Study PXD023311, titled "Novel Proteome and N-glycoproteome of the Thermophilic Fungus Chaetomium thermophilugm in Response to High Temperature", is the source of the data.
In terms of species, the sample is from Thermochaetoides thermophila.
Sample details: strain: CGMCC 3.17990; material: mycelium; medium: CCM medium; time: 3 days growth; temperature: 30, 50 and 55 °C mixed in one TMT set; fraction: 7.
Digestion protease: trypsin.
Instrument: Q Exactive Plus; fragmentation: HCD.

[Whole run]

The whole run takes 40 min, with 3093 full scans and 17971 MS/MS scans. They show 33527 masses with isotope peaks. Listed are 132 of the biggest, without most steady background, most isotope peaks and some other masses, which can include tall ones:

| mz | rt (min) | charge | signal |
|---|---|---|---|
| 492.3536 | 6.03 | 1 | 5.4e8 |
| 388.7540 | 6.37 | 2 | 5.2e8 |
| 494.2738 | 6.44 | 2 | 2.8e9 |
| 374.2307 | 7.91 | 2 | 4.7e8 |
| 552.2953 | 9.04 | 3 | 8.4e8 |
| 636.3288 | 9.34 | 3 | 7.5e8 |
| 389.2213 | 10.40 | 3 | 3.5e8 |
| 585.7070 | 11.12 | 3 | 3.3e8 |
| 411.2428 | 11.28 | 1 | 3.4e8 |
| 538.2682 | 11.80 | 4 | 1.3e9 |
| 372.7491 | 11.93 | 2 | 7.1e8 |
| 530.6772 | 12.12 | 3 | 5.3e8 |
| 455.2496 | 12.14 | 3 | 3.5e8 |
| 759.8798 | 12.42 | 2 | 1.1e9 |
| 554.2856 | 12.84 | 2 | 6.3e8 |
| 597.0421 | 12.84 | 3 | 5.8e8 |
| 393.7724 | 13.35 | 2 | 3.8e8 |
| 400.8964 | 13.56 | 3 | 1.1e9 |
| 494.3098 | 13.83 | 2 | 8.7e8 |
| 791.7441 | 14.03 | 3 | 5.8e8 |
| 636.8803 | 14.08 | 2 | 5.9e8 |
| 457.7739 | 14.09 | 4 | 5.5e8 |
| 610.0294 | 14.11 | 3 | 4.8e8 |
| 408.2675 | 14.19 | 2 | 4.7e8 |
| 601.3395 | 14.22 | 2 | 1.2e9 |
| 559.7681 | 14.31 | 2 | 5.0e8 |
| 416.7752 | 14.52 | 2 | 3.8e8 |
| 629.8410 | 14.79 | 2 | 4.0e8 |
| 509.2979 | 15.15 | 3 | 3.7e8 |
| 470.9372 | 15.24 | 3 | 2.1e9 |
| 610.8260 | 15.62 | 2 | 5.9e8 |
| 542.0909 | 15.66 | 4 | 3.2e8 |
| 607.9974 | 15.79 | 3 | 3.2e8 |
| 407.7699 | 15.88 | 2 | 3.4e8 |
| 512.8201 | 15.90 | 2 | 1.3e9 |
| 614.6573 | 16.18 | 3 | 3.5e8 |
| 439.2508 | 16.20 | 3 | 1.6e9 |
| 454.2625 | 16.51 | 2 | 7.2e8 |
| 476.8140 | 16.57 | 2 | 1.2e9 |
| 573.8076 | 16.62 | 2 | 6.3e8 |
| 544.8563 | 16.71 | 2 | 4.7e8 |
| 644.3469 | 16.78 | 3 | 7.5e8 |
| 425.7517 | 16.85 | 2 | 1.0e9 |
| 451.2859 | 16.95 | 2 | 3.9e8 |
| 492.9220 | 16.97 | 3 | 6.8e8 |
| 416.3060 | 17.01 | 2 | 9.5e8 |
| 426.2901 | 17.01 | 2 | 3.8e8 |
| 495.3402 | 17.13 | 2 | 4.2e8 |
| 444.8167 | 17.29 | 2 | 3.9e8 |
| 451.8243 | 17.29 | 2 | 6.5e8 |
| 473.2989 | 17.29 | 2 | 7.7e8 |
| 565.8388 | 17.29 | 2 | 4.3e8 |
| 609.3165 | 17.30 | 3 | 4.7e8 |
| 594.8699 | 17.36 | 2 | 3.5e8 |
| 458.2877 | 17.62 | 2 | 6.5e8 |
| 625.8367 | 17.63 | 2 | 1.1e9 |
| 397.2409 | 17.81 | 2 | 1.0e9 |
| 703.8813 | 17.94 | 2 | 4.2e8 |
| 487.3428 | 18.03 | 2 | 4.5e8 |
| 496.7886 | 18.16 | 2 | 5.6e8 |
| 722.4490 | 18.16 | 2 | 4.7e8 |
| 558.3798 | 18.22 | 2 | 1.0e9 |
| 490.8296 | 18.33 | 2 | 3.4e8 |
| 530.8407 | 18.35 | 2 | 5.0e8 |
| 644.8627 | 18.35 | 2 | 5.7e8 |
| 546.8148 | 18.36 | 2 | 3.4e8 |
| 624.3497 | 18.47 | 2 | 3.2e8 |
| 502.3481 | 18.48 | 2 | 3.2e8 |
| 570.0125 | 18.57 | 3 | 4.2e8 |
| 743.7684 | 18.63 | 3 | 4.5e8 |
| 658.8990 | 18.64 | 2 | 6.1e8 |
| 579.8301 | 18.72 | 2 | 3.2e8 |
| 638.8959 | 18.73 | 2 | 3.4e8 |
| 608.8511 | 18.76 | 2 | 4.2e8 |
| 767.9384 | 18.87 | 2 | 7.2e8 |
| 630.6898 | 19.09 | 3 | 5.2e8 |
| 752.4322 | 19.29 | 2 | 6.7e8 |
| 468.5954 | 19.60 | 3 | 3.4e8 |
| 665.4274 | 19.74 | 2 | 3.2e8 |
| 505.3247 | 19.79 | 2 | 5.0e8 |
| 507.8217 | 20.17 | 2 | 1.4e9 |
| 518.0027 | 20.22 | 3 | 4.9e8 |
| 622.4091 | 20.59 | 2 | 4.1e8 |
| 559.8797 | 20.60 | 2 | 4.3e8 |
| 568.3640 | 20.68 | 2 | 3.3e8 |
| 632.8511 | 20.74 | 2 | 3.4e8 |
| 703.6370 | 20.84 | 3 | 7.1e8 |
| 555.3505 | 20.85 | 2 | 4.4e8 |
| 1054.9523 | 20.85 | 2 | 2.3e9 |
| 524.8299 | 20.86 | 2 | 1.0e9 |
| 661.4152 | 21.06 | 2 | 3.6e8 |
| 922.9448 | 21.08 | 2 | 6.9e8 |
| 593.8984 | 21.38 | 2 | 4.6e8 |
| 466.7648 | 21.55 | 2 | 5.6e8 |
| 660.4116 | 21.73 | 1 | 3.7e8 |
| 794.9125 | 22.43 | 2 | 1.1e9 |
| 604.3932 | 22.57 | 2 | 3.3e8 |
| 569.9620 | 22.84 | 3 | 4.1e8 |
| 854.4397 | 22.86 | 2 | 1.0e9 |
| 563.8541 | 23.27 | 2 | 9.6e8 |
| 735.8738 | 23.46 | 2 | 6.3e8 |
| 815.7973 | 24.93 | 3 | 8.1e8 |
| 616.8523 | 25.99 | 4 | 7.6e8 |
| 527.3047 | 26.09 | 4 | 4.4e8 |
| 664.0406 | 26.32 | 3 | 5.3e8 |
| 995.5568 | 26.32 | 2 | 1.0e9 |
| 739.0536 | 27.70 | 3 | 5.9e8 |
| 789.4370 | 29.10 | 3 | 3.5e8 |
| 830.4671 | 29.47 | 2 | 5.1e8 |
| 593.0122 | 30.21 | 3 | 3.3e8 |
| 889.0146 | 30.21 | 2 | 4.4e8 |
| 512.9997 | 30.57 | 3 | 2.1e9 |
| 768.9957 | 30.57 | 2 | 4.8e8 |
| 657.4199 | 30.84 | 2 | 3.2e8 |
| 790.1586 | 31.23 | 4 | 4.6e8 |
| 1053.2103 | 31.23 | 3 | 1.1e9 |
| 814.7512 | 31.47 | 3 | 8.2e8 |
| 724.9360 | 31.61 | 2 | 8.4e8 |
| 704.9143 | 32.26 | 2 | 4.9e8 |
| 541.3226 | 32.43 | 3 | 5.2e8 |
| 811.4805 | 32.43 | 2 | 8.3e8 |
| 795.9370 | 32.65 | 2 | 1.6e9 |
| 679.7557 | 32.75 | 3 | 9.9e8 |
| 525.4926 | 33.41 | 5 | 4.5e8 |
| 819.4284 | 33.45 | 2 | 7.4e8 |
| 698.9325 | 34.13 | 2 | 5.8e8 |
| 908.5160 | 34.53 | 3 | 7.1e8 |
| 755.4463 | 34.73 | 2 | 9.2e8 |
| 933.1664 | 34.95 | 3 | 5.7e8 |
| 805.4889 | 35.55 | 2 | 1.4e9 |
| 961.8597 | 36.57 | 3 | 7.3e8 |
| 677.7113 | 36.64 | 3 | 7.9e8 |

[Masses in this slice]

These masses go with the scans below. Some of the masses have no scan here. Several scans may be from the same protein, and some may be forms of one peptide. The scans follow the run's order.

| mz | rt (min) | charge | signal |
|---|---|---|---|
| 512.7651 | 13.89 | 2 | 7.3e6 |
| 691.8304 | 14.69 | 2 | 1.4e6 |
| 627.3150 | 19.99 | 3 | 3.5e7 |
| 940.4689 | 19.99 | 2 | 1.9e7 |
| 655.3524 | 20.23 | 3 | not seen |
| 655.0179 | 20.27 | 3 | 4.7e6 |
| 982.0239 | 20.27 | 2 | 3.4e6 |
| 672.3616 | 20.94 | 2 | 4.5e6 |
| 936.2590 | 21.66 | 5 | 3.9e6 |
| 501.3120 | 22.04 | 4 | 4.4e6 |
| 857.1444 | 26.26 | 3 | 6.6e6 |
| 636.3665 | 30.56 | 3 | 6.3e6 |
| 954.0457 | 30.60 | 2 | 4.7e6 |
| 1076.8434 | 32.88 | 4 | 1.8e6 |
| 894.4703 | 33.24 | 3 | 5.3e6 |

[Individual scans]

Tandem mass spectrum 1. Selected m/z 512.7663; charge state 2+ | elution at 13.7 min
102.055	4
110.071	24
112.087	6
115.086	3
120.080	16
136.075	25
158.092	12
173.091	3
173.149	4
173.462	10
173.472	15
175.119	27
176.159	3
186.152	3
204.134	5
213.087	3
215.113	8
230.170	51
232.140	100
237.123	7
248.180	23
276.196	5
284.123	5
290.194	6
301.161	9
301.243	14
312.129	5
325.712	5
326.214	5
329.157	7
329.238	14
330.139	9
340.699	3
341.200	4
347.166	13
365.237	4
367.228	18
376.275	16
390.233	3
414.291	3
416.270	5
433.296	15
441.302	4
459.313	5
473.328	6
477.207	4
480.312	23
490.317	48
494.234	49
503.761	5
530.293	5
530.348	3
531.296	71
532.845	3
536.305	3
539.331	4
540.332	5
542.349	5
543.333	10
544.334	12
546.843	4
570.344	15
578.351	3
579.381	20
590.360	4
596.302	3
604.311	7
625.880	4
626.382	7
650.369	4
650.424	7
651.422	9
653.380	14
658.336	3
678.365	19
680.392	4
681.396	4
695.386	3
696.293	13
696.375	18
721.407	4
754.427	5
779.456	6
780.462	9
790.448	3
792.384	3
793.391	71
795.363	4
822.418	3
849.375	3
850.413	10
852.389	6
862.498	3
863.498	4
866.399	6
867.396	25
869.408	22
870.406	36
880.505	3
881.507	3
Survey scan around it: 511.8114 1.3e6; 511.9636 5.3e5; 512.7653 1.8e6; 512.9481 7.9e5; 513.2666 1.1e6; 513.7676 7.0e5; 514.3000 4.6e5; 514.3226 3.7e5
Potential peptides:
1. (+229.16)-VSDFN(+0.98)GR, confident
From: Replication protein A subunit (CTHT_0051760, G0SDH1, Chaetomium thermophilum)
Ion assignments: 112.09 is imm(R-NH3), 120.08 is imm(F), 158.09 is y1-NH3, 175.12 is y1, 215.11 is y2-NH3, 230.17 is intact tag, 232.14 is y2, 301.24 is a1, 329.16 is y3-H2O, 329.24 is b1, 330.14 is y3-NH3, 347.17 is y3, 416.27 is b2, 477.21 is y4-NH3, 494.23 is y4, 503.76 is precursor-H2O 2+, 531.30 is b3, 650.37 is a4, 678.37 is b4, 696.29 is y6, 793.39 is b5, 822.42 is a6, 850.41 is b6

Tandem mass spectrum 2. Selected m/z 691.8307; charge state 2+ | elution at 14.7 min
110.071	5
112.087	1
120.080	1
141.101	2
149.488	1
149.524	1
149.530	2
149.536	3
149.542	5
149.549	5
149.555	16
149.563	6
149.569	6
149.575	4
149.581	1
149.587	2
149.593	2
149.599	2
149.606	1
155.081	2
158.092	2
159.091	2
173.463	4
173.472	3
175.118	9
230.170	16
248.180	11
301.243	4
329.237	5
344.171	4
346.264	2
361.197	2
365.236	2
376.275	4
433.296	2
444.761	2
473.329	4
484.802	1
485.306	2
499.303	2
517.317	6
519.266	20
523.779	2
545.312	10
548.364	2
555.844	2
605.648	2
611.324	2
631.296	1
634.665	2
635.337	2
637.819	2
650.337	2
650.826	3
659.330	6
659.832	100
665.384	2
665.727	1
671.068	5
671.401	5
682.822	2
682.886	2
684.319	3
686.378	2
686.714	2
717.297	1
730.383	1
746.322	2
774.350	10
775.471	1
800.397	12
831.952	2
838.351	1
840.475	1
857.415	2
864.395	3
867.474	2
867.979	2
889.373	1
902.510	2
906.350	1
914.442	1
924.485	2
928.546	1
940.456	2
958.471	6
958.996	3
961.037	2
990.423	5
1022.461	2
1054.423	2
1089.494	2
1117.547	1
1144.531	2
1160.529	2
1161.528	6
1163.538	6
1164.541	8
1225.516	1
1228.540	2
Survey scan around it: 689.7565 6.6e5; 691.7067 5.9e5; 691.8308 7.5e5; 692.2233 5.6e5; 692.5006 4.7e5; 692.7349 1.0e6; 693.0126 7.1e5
Potential peptides:
1. (+229.16)-VTDM(+15.99)GDGTWR, confident
From: Replication protein A subunit (CTHT_0051760, G0SDH1, Chaetomium thermophilum)
Ion assignments: 112.09 is imm(R-NH3), 158.09 is y1-NH3, 159.09 is imm(W), 175.12 is y1, 230.17 is intact tag, 301.24 is a1, 329.24 is b1, 344.17 is y2-NH3, 361.20 is y2, 517.32 is a3, 519.27 is y4, 545.31 is b3, 659.83 is precursor-CH4SO 2+, 682.82 is precursor-H2O 2+, 774.35 is y7-CH4SO, 800.40 is b6-CH4SO, 838.35 is y7, 857.42 is b7-CH4SO, 864.40 is b6, 889.37 is y8-CH4SO, 958.47 is b8-CH4SO, 990.42 is y9-CH4SO, 1022.46 is b8, 1054.42 is y9

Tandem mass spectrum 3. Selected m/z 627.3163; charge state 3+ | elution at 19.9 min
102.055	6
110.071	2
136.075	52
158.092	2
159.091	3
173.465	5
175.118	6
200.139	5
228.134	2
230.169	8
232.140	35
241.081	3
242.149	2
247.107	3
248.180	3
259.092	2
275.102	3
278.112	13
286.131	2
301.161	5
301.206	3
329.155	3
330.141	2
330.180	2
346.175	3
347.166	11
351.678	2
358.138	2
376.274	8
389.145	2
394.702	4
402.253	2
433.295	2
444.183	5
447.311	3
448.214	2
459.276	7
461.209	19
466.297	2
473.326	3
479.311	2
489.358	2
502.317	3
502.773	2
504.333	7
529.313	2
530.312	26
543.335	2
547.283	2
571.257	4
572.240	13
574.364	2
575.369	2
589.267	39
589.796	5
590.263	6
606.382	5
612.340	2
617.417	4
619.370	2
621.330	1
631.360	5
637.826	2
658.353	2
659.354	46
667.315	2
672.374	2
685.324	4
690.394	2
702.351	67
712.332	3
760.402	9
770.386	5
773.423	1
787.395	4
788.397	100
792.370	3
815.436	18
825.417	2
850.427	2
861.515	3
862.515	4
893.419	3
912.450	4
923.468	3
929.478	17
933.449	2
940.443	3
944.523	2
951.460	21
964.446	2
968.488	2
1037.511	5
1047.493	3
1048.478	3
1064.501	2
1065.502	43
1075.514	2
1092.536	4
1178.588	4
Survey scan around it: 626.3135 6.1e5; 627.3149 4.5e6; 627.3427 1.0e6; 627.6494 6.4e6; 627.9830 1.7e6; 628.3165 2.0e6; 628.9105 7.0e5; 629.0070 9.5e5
Potential peptides:
1. (+229.16)-ATGAEEYNILQNN(+0.98)GR, confident
From: Adenosine 5'-monophosphoramidase HNT1 (CTHT_0017560, G0S2K6, Chaetomium thermophilum)
Ion assignments: 102.06 is imm(E), 136.08 is imm(Y), 158.09 is y1-NH3, 175.12 is y1, 200.14 is int(NI-CO), 228.13 is int(NI), 230.17 is intact tag, 232.14 is y2, 241.08 is int(EE-H2O), 242.15 is int(LQ), 259.09 is int(EE), 278.11 is int(YN), 301.21 is b1, 329.16 is y3-H2O, 330.14 is y3-NH3, 347.17 is y3, 351.68 is y6 2+, 402.25 is b2, 444.18 is y4-NH3, 459.28 is b3, 461.21 is y4, 502.32 is a4, 530.31 is b4, 572.24 is y5-NH3, 589.27 is y5, 631.36 is a5, 659.35 is b5, 685.32 is y6-NH3, 702.35 is y6, 760.40 is a6, 770.39 is b6-H2O, 788.40 is b6, 815.44 is y7, 912.45 is y8-NH3, 923.47 is a7, 929.48 is y8, 933.45 is b7-H2O, 951.46 is b7, 1037.51 is a8, 1047.49 is b8-H2O, 1048.48 is b8-NH3, 1065.50 is b8, 1075.51 is y9-NH3, 1092.54 is y9, 1178.59 is b9

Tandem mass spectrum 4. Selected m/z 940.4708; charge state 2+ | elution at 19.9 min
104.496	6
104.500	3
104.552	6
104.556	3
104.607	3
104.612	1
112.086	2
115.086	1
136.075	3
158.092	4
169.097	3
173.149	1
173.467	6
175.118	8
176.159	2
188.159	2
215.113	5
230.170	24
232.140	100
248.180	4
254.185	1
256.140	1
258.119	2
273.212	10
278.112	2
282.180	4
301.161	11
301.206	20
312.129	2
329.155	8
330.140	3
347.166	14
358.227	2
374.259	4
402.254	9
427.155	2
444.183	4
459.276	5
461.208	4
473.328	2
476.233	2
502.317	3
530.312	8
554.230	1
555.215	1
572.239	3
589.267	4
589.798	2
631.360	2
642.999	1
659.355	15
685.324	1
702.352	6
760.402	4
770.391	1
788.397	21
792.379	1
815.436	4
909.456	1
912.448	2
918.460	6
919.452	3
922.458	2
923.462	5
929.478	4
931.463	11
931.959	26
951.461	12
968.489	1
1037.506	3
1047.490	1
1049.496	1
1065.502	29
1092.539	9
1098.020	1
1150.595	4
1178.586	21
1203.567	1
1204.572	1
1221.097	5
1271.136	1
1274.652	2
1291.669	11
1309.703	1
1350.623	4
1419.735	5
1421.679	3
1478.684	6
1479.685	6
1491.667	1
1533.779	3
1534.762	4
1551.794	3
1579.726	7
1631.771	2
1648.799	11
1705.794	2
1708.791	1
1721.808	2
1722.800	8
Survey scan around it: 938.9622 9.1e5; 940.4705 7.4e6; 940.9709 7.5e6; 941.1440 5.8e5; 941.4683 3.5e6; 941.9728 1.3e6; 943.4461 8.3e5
The same neutral mass as scan 3, in a different charge state and at about the same time. Shared peaks include scan 3's y2, y3, y4, y5, y6, y7, y8 and y9.
Potential peptides:
1. (+229.16)-ATGAEEYNILQNN(+0.98)GR, confident
From: Adenosine 5'-monophosphoramidase HNT1 (CTHT_0017560, G0S2K6, Chaetomium thermophilum)
Ion assignments: 112.09 is imm(R-NH3), 136.08 is imm(Y), 158.09 is y1-NH3, 175.12 is y1, 215.11 is y2-NH3, 230.17 is intact tag, 232.14 is y2, 273.21 is a1, 278.11 is int(YN), 301.21 is b1, 329.16 is y3-H2O, 330.14 is y3-NH3, 347.17 is y3, 374.26 is a2, 402.25 is b2, 444.18 is y4-NH3, 459.28 is b3, 461.21 is y4, 502.32 is a4, 530.31 is b4, 572.24 is y5-NH3, 589.27 is y5, 631.36 is a5, 659.36 is b5, 685.32 is y6-NH3, 702.35 is y6, 760.40 is a6, 770.39 is b6-H2O, 788.40 is b6, 815.44 is y7, 912.45 is y8-NH3, 923.46 is a7, 929.48 is y8, 931.46 is precursor-H2O 2+, 931.96 is precursor-NH3 2+, 951.46 is b7, 1037.51 is a8, 1047.49 is b8-H2O, 1065.50 is b8, 1092.54 is y9, 1150.60 is a9, 1178.59 is b9, 1203.57 is y10-H2O, 1204.57 is y10-H2O iso1, 1274.65 is b10-NH3, 1291.67 is b10, 1350.62 is y11, 1419.74 is b11, 1478.68 is y13, 1479.69 is y13 iso1, 1533.78 is b12, 1579.73 is y14, 1631.77 is b13-NH3, 1648.80 is b13

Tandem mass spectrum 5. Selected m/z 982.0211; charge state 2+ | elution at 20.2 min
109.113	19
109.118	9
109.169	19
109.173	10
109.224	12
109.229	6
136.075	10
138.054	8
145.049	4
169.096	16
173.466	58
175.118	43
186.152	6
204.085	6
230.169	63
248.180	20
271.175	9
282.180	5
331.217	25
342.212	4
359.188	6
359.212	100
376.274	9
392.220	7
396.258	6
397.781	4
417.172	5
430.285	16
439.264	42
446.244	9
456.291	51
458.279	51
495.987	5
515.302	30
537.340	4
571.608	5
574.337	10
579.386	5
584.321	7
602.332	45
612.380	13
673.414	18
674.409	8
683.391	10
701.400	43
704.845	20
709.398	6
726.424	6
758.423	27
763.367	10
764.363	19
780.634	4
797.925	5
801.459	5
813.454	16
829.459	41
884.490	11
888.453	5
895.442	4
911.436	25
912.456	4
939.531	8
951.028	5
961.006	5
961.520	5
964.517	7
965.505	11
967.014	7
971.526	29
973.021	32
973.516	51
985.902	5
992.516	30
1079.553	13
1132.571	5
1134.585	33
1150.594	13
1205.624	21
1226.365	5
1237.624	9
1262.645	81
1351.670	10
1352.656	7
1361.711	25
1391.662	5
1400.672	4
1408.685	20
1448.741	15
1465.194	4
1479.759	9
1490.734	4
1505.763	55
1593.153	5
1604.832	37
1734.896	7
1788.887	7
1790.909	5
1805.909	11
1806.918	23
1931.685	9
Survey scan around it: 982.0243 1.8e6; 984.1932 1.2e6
Potential peptides:
1. (+229.16)-EVGSVGAYSASNGVPAIR, confident
From: Glutamate pyruvate transaminase (CTHT_0044020, G0S8Z8, Chaetomium thermophilum)
Ion assignments: 136.08 is imm(Y), 169.10 is int(PA), 175.12 is y1, 230.17 is intact tag, 271.18 is y2-NH3, 282.18 is int(PAI), 331.22 is a1, 342.21 is y3-NH3, 359.21 is b1, 430.29 is a2, 439.26 is y4-NH3, 456.29 is y4, 458.28 is b2, 515.30 is b3, 574.34 is a4, 584.32 is b4-H2O, 602.33 is b4, 612.38 is y6, 683.39 is b5-H2O, 701.40 is b5, 709.40 is y7-NH3, 726.42 is y7, 758.42 is b6, 801.46 is a7, 813.45 is y8, 829.46 is b7, 884.49 is y9, 971.53 is y10, 973.02 is precursor-H2O 2+, 973.52 is precursor-NH3 2+, 992.52 is b8, 1079.55 is b9, 1132.57 is b10-H2O, 1134.59 is y11, 1150.59 is b10, 1205.62 is y12, 1237.62 is b11, 1262.65 is y13, 1351.67 is b12, 1361.71 is y14, 1391.66 is b13-NH3, 1408.69 is b13, 1448.74 is y15, 1490.73 is b14-NH3, 1505.76 is y16

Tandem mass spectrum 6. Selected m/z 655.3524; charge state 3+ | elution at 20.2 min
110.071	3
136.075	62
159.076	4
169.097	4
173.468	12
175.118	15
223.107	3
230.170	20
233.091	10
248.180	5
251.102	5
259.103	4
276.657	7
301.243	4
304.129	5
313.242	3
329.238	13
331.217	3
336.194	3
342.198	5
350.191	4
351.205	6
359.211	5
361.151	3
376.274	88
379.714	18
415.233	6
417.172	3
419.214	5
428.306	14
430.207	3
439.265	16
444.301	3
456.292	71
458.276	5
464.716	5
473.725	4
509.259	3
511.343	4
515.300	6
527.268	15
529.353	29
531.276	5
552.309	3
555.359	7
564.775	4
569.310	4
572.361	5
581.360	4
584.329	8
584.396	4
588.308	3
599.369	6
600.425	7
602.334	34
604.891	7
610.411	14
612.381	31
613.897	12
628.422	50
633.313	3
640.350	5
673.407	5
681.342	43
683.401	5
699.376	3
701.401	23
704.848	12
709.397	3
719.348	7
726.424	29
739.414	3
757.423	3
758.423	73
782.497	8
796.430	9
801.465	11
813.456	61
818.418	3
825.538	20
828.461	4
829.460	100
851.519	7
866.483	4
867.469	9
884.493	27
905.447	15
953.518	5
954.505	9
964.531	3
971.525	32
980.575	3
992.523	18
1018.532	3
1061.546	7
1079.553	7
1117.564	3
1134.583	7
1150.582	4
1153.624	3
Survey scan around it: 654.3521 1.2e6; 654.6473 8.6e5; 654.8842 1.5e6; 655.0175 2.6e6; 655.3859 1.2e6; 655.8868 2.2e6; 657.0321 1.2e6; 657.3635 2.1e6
Potential peptides:
1. (+229.16)-EVGSVGAYSASNGVPAIR as its M+1 isotope, confident
From: Glutamate pyruvate transaminase (CTHT_0044020, G0S8Z8, Chaetomium thermophilum)
Ion assignments: 136.08 is imm(Y), 159.08 is int(SA), 169.10 is int(PA), 175.12 is y1, 223.11 is int(YS-CO), 230.17 is intact tag, 233.09 is int(YS-H2O), 251.10 is int(YS), 259.10 is int(SNG), 331.22 is a1, 359.21 is b1, 439.27 is y4-NH3, 456.29 is y4, 458.28 is b2, 515.30 is b3, 555.36 is y5, 584.33 is b4-H2O, 602.33 is b4, 612.38 is y6, 673.41 is a5, 701.40 is b5, 709.40 is y7-NH3, 726.42 is y7, 758.42 is b6, 796.43 is y8-NH3, 801.47 is a7, 813.46 is y8, 829.46 is b7, 866.48 is y9-H2O, 867.47 is y9-NH3, 884.49 is y9, 953.52 is y10-H2O, 954.51 is y10-NH3, 964.53 is a8, 971.53 is y10, 992.52 is b8, 1061.55 is b9-H2O, 1079.55 is b9, 1117.56 is y11-NH3, 1134.58 is y11, 1150.58 is b10

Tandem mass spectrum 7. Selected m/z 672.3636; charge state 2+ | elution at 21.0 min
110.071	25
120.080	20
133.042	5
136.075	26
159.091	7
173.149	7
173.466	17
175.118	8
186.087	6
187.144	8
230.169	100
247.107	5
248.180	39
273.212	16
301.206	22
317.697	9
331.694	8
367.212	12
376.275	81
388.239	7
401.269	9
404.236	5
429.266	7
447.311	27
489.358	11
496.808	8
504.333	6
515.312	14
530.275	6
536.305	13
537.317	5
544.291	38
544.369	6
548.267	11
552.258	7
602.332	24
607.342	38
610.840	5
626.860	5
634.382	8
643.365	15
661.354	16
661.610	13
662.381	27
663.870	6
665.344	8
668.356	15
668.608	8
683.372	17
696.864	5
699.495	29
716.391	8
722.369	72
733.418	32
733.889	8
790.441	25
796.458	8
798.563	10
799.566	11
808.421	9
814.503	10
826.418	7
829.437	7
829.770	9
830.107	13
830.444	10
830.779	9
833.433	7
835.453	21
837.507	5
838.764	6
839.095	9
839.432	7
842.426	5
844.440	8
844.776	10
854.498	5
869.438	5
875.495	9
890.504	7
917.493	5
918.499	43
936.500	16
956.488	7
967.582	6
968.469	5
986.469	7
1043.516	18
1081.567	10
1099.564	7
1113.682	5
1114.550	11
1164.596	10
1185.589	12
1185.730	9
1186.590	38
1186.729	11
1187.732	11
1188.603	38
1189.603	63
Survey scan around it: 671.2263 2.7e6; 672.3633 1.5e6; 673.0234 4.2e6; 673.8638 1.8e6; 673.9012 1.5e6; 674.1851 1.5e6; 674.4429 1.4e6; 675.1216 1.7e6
Potential peptides:
1. (+229.16)-ASC(+57.02)IFC(+57.02)K(+229.16), confident
From: Adenosine 5'-monophosphoramidase HNT1 (CTHT_0017560, G0S2K6, Chaetomium thermophilum)
Ion assignments: 120.08 is imm(F), 133.04 is imm(C(cam)), 230.17 is intact tag, 273.21 is a1, 301.21 is b1, 376.28 is y1, 388.24 is b2, 536.31 is y2, 548.27 is b3, 661.35 is b4, 683.37 is y3, 796.46 is y4, 808.42 is b5, 956.49 is y5, 1043.52 is y6

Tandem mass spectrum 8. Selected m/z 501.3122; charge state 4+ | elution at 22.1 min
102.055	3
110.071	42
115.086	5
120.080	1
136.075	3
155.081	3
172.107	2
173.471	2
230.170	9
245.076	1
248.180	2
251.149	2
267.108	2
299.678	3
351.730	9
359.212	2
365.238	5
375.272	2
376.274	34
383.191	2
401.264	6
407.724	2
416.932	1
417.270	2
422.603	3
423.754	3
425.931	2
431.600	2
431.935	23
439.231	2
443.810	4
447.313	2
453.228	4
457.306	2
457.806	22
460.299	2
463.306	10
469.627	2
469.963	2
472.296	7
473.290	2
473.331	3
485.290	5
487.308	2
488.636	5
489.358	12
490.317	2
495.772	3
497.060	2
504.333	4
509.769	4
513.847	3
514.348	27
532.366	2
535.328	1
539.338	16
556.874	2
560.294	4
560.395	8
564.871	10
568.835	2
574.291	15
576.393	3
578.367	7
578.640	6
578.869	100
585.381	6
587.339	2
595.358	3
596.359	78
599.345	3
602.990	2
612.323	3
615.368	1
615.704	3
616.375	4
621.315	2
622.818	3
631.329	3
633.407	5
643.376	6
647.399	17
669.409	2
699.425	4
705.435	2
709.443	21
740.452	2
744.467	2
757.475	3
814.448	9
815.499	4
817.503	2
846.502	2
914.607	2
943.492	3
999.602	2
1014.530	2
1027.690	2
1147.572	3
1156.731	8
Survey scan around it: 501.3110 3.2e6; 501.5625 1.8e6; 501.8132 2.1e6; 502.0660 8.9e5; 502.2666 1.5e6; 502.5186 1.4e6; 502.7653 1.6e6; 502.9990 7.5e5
Potential peptides:
1. (+229.16)-K(+229.16)DVLIEHLGYK(+229.16), confident
From: Glutamate pyruvate transaminase (CTHT_0044020, G0S8Z8, Chaetomium thermophilum)
Ion assignments: 102.06 is imm(E), 110.07 is imm(H), 136.08 is imm(Y), 230.17 is intact tag, 251.15 is int(HL), 267.11 is int(EH), 351.73 is b2 2+, 376.27 is y1, 401.26 is b3 2+, 423.75 is y5 2+, 431.94 is b7 3+, 457.81 is b4 2+, 469.63 is b8 3+, 469.96 is b8 3+ iso1, 488.64 is b9 3+, 497.06 is precursor-NH3 4+, 514.35 is b5 2+, 539.34 is y2, 578.87 is b6 2+, 596.36 is y3, 647.40 is b7 2+, 709.44 is y4, 846.50 is y5, 914.61 is b4, 1027.69 is b5, 1156.73 is b6

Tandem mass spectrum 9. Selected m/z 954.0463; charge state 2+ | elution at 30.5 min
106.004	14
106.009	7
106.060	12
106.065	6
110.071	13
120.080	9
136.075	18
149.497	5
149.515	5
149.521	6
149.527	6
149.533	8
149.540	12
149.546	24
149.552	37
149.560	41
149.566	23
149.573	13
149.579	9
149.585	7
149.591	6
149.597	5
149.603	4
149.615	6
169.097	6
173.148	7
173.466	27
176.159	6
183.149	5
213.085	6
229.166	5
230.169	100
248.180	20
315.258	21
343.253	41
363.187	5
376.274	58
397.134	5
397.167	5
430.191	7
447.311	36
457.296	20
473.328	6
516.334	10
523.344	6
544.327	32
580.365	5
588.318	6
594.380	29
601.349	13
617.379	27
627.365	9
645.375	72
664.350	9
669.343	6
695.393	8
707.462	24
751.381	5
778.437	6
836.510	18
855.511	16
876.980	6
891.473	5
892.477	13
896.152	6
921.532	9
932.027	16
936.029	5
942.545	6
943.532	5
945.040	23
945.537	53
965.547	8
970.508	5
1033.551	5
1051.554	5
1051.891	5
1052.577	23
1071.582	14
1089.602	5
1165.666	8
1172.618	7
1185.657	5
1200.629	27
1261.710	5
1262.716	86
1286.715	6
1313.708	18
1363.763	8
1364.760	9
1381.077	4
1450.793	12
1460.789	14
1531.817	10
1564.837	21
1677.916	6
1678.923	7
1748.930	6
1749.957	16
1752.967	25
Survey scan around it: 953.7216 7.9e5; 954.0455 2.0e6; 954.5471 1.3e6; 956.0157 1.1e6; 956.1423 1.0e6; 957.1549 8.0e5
Potential peptides:
1. (+229.16)-INSTPLSEELFAK(+229.16), confident
From: Folylpolyglutamate synthase (CTHT_0073840, G0SHY7, Chaetomium thermophilum)
Ion assignments: 120.08 is imm(F), 230.17 is intact tag, 315.26 is a1, 343.25 is b1, 376.27 is y1, 447.31 is y2, 457.30 is b2, 516.33 is a3, 544.33 is b3, 594.38 is y3, 617.38 is a4, 627.37 is b4-H2O, 645.38 is b4, 669.34 is int(PLSEEL), 707.46 is y4, 836.51 is y5, 855.51 is b6, 942.55 is b7, 945.04 is precursor-H2O 2+, 945.54 is precursor-NH3 2+, 965.55 is y6, 1052.58 is y7, 1071.58 is b8, 1165.67 is y8, 1200.63 is b9, 1262.72 is y9, 1313.71 is b10, 1363.76 is y10, 1364.76 is y10 iso1, 1450.79 is y11, 1460.79 is b11, 1531.82 is b12, 1564.84 is y12

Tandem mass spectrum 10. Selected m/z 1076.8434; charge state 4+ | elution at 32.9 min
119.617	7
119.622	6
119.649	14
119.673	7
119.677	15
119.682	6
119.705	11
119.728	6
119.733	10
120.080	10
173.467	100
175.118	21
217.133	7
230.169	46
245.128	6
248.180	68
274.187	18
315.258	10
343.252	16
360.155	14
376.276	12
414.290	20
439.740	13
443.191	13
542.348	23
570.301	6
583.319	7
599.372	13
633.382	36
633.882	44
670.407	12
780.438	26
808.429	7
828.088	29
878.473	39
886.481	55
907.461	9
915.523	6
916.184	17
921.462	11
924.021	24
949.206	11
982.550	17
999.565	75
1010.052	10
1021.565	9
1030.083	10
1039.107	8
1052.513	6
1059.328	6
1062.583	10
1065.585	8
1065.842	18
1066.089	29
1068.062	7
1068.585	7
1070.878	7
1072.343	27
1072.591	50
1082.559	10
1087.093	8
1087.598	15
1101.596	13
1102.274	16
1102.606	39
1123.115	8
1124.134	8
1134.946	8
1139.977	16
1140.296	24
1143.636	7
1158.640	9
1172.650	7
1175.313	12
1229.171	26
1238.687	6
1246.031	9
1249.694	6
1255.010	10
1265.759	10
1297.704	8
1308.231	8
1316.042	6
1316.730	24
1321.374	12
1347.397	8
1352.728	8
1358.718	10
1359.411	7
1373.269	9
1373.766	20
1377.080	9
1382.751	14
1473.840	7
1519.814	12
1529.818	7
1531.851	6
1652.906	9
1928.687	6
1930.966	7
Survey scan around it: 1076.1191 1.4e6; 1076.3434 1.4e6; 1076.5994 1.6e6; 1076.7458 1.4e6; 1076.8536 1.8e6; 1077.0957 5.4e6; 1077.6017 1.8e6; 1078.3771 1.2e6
Potential peptides:
1. (+229.16)-ARLAQGATDLPFDTVISANIGNPQQLDQK(+229.16)PITFFR as its M+3 isotope, leaning
From: Glutamate pyruvate transaminase (CTHT_0044020, G0S8Z8, Chaetomium thermophilum), if the peptide is right
Ion assignments: 120.08 is imm(F), 175.12 is y1, 230.17 is intact tag, 570.30 is y4, 633.38 is y8 2+, 633.88 is y8 2+ iso1, 780.44 is y6, 924.02 is y13 2+, 1066.09 is y16 2+, 1123.12 is y17 2+, 1158.64 is y18 2+, 1249.69 is y20-H2O 2+, 1265.76 is y8, 1308.23 is y21 2+, 1529.82 is y25-NH3 2+

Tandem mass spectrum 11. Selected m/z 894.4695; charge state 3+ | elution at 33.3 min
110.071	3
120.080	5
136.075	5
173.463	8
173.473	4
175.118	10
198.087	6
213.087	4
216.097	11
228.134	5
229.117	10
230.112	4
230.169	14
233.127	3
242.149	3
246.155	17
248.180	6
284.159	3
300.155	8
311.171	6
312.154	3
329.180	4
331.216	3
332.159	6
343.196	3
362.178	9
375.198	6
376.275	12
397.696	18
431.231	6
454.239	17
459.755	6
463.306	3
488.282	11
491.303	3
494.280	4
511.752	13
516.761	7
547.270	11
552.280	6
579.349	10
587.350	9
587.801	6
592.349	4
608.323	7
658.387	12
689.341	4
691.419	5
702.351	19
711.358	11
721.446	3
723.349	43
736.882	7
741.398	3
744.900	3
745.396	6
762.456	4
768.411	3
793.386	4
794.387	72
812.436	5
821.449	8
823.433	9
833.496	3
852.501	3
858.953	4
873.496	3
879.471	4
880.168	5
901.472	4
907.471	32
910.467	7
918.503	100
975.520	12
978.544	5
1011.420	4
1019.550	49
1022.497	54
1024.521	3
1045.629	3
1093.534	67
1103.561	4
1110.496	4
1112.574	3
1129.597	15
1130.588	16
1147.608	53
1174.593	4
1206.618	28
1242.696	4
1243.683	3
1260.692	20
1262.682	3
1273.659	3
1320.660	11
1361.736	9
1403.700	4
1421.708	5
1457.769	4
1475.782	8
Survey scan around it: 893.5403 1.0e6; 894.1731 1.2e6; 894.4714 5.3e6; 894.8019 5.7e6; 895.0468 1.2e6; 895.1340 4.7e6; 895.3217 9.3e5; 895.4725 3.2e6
Potential peptides:
1. (+229.16)-TYNDAIDALNTLQTPYAVIEAR, confident
From: Folylpolyglutamate synthase (CTHT_0073840, G0SHY7, Chaetomium thermophilum)
Ion assignments: 136.08 is imm(Y), 175.12 is y1, 198.09 is int(NT-H2O), 216.10 is int(NT), 228.13 is int(LN), 229.12 is int(ID), 230.11 is int(QT), 230.17 is intact tag, 242.15 is int(LQ), 246.16 is y2, 300.16 is int(DAI), 311.17 is int(LNT-H2O), 329.18 is int(LNT), 331.22 is b1, 332.16 is int(PYA), 343.20 is int(TLQ), 375.20 is y3, 431.23 is int(PYAV), 459.76 is y8 2+, 488.28 is y4, 494.28 is b2, 587.35 is y5, 608.32 is b3, 658.39 is y6, 723.35 is b4, 794.39 is b5, 821.45 is y7, 879.47 is a6, 901.47 is y8-NH3, 907.47 is b6, 918.50 is y8, 1019.55 is y9, 1022.50 is b7, 1093.53 is b8, 1129.60 is y10-H2O, 1130.59 is y10-NH3, 1147.61 is y10, 1206.62 is b9, 1260.69 is y11, 1320.66 is b10, 1361.74 is y12, 1403.70 is b11-H2O, 1421.71 is b11, 1457.77 is y13-H2O, 1475.78 is y13

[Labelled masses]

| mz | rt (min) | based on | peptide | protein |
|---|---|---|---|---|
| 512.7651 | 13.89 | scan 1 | (+229.16)-VSDFN(+0.98)GR | Replication protein A subunit (G0SDH1) |
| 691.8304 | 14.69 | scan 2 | (+229.16)-VTDM(+15.99)GDGTWR | Replication protein A subunit (G0SDH1) |
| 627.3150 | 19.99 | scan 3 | (+229.16)-ATGAEEYNILQNN(+0.98)GR | Adenosine 5'-monophosphoramidase HNT1 (G0S2K6) |
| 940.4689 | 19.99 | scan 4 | (+229.16)-ATGAEEYNILQNN(+0.98)GR | Adenosine 5'-monophosphoramidase HNT1 (G0S2K6) |
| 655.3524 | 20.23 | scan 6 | (+229.16)-EVGSVGAYSASNGVPAIR as its M+1 isotope | Glutamate pyruvate transaminase (G0S8Z8) |
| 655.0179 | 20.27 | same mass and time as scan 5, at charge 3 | (+229.16)-EVGSVGAYSASNGVPAIR | Glutamate pyruvate transaminase (G0S8Z8) |
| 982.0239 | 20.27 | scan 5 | (+229.16)-EVGSVGAYSASNGVPAIR | Glutamate pyruvate transaminase (G0S8Z8) |
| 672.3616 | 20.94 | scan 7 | (+229.16)-ASC(+57.02)IFC(+57.02)K(+229.16) | Adenosine 5'-monophosphoramidase HNT1 (G0S2K6) |
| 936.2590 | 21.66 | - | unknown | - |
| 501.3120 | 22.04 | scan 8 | (+229.16)-K(+229.16)DVLIEHLGYK(+229.16) | Glutamate pyruvate transaminase (G0S8Z8) |
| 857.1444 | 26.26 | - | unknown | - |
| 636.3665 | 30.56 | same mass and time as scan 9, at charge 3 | (+229.16)-INSTPLSEELFAK(+229.16) | Folylpolyglutamate synthase (G0SHY7) |
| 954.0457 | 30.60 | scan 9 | (+229.16)-INSTPLSEELFAK(+229.16) | Folylpolyglutamate synthase (G0SHY7) |
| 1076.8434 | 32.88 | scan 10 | (+229.16)-ARLAQGATDLPFDTVISANIGNPQQLDQK(+229.16)PITFFR as its M+3 isotope (uncertain) | Glutamate pyruvate transaminase (G0S8Z8), if the peptide is right |
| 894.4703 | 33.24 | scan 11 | (+229.16)-TYNDAIDALNTLQTPYAVIEAR | Folylpolyglutamate synthase (G0SHY7) |

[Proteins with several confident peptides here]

- Scans 1 and 2: 2 peptides of Replication protein A subunit (CTHT_0051760, G0SDH1, Chaetomium thermophilum). These scans cover residues 383-389 and 493-502 of its 617 residues.
- Scans 3, 4 and 7: 2 peptides of Adenosine 5'-monophosphoramidase HNT1 (CTHT_0017560, G0S2K6, Chaetomium thermophilum). These scans cover residues 2-8 and 74-88 of its 136 residues.
- Scans 5, 6 and 8: 2 peptides of Glutamate pyruvate transaminase (CTHT_0044020, G0S8Z8, Chaetomium thermophilum). These scans cover residues 89-99 and 112-129 of its 488 residues. Scan 10 may belong here too.
- Scans 9 and 11: 2 peptides of Folylpolyglutamate synthase (CTHT_0073840, G0SHY7, Chaetomium thermophilum). These scans cover residues 7-28 and 112-124 of its 494 residues.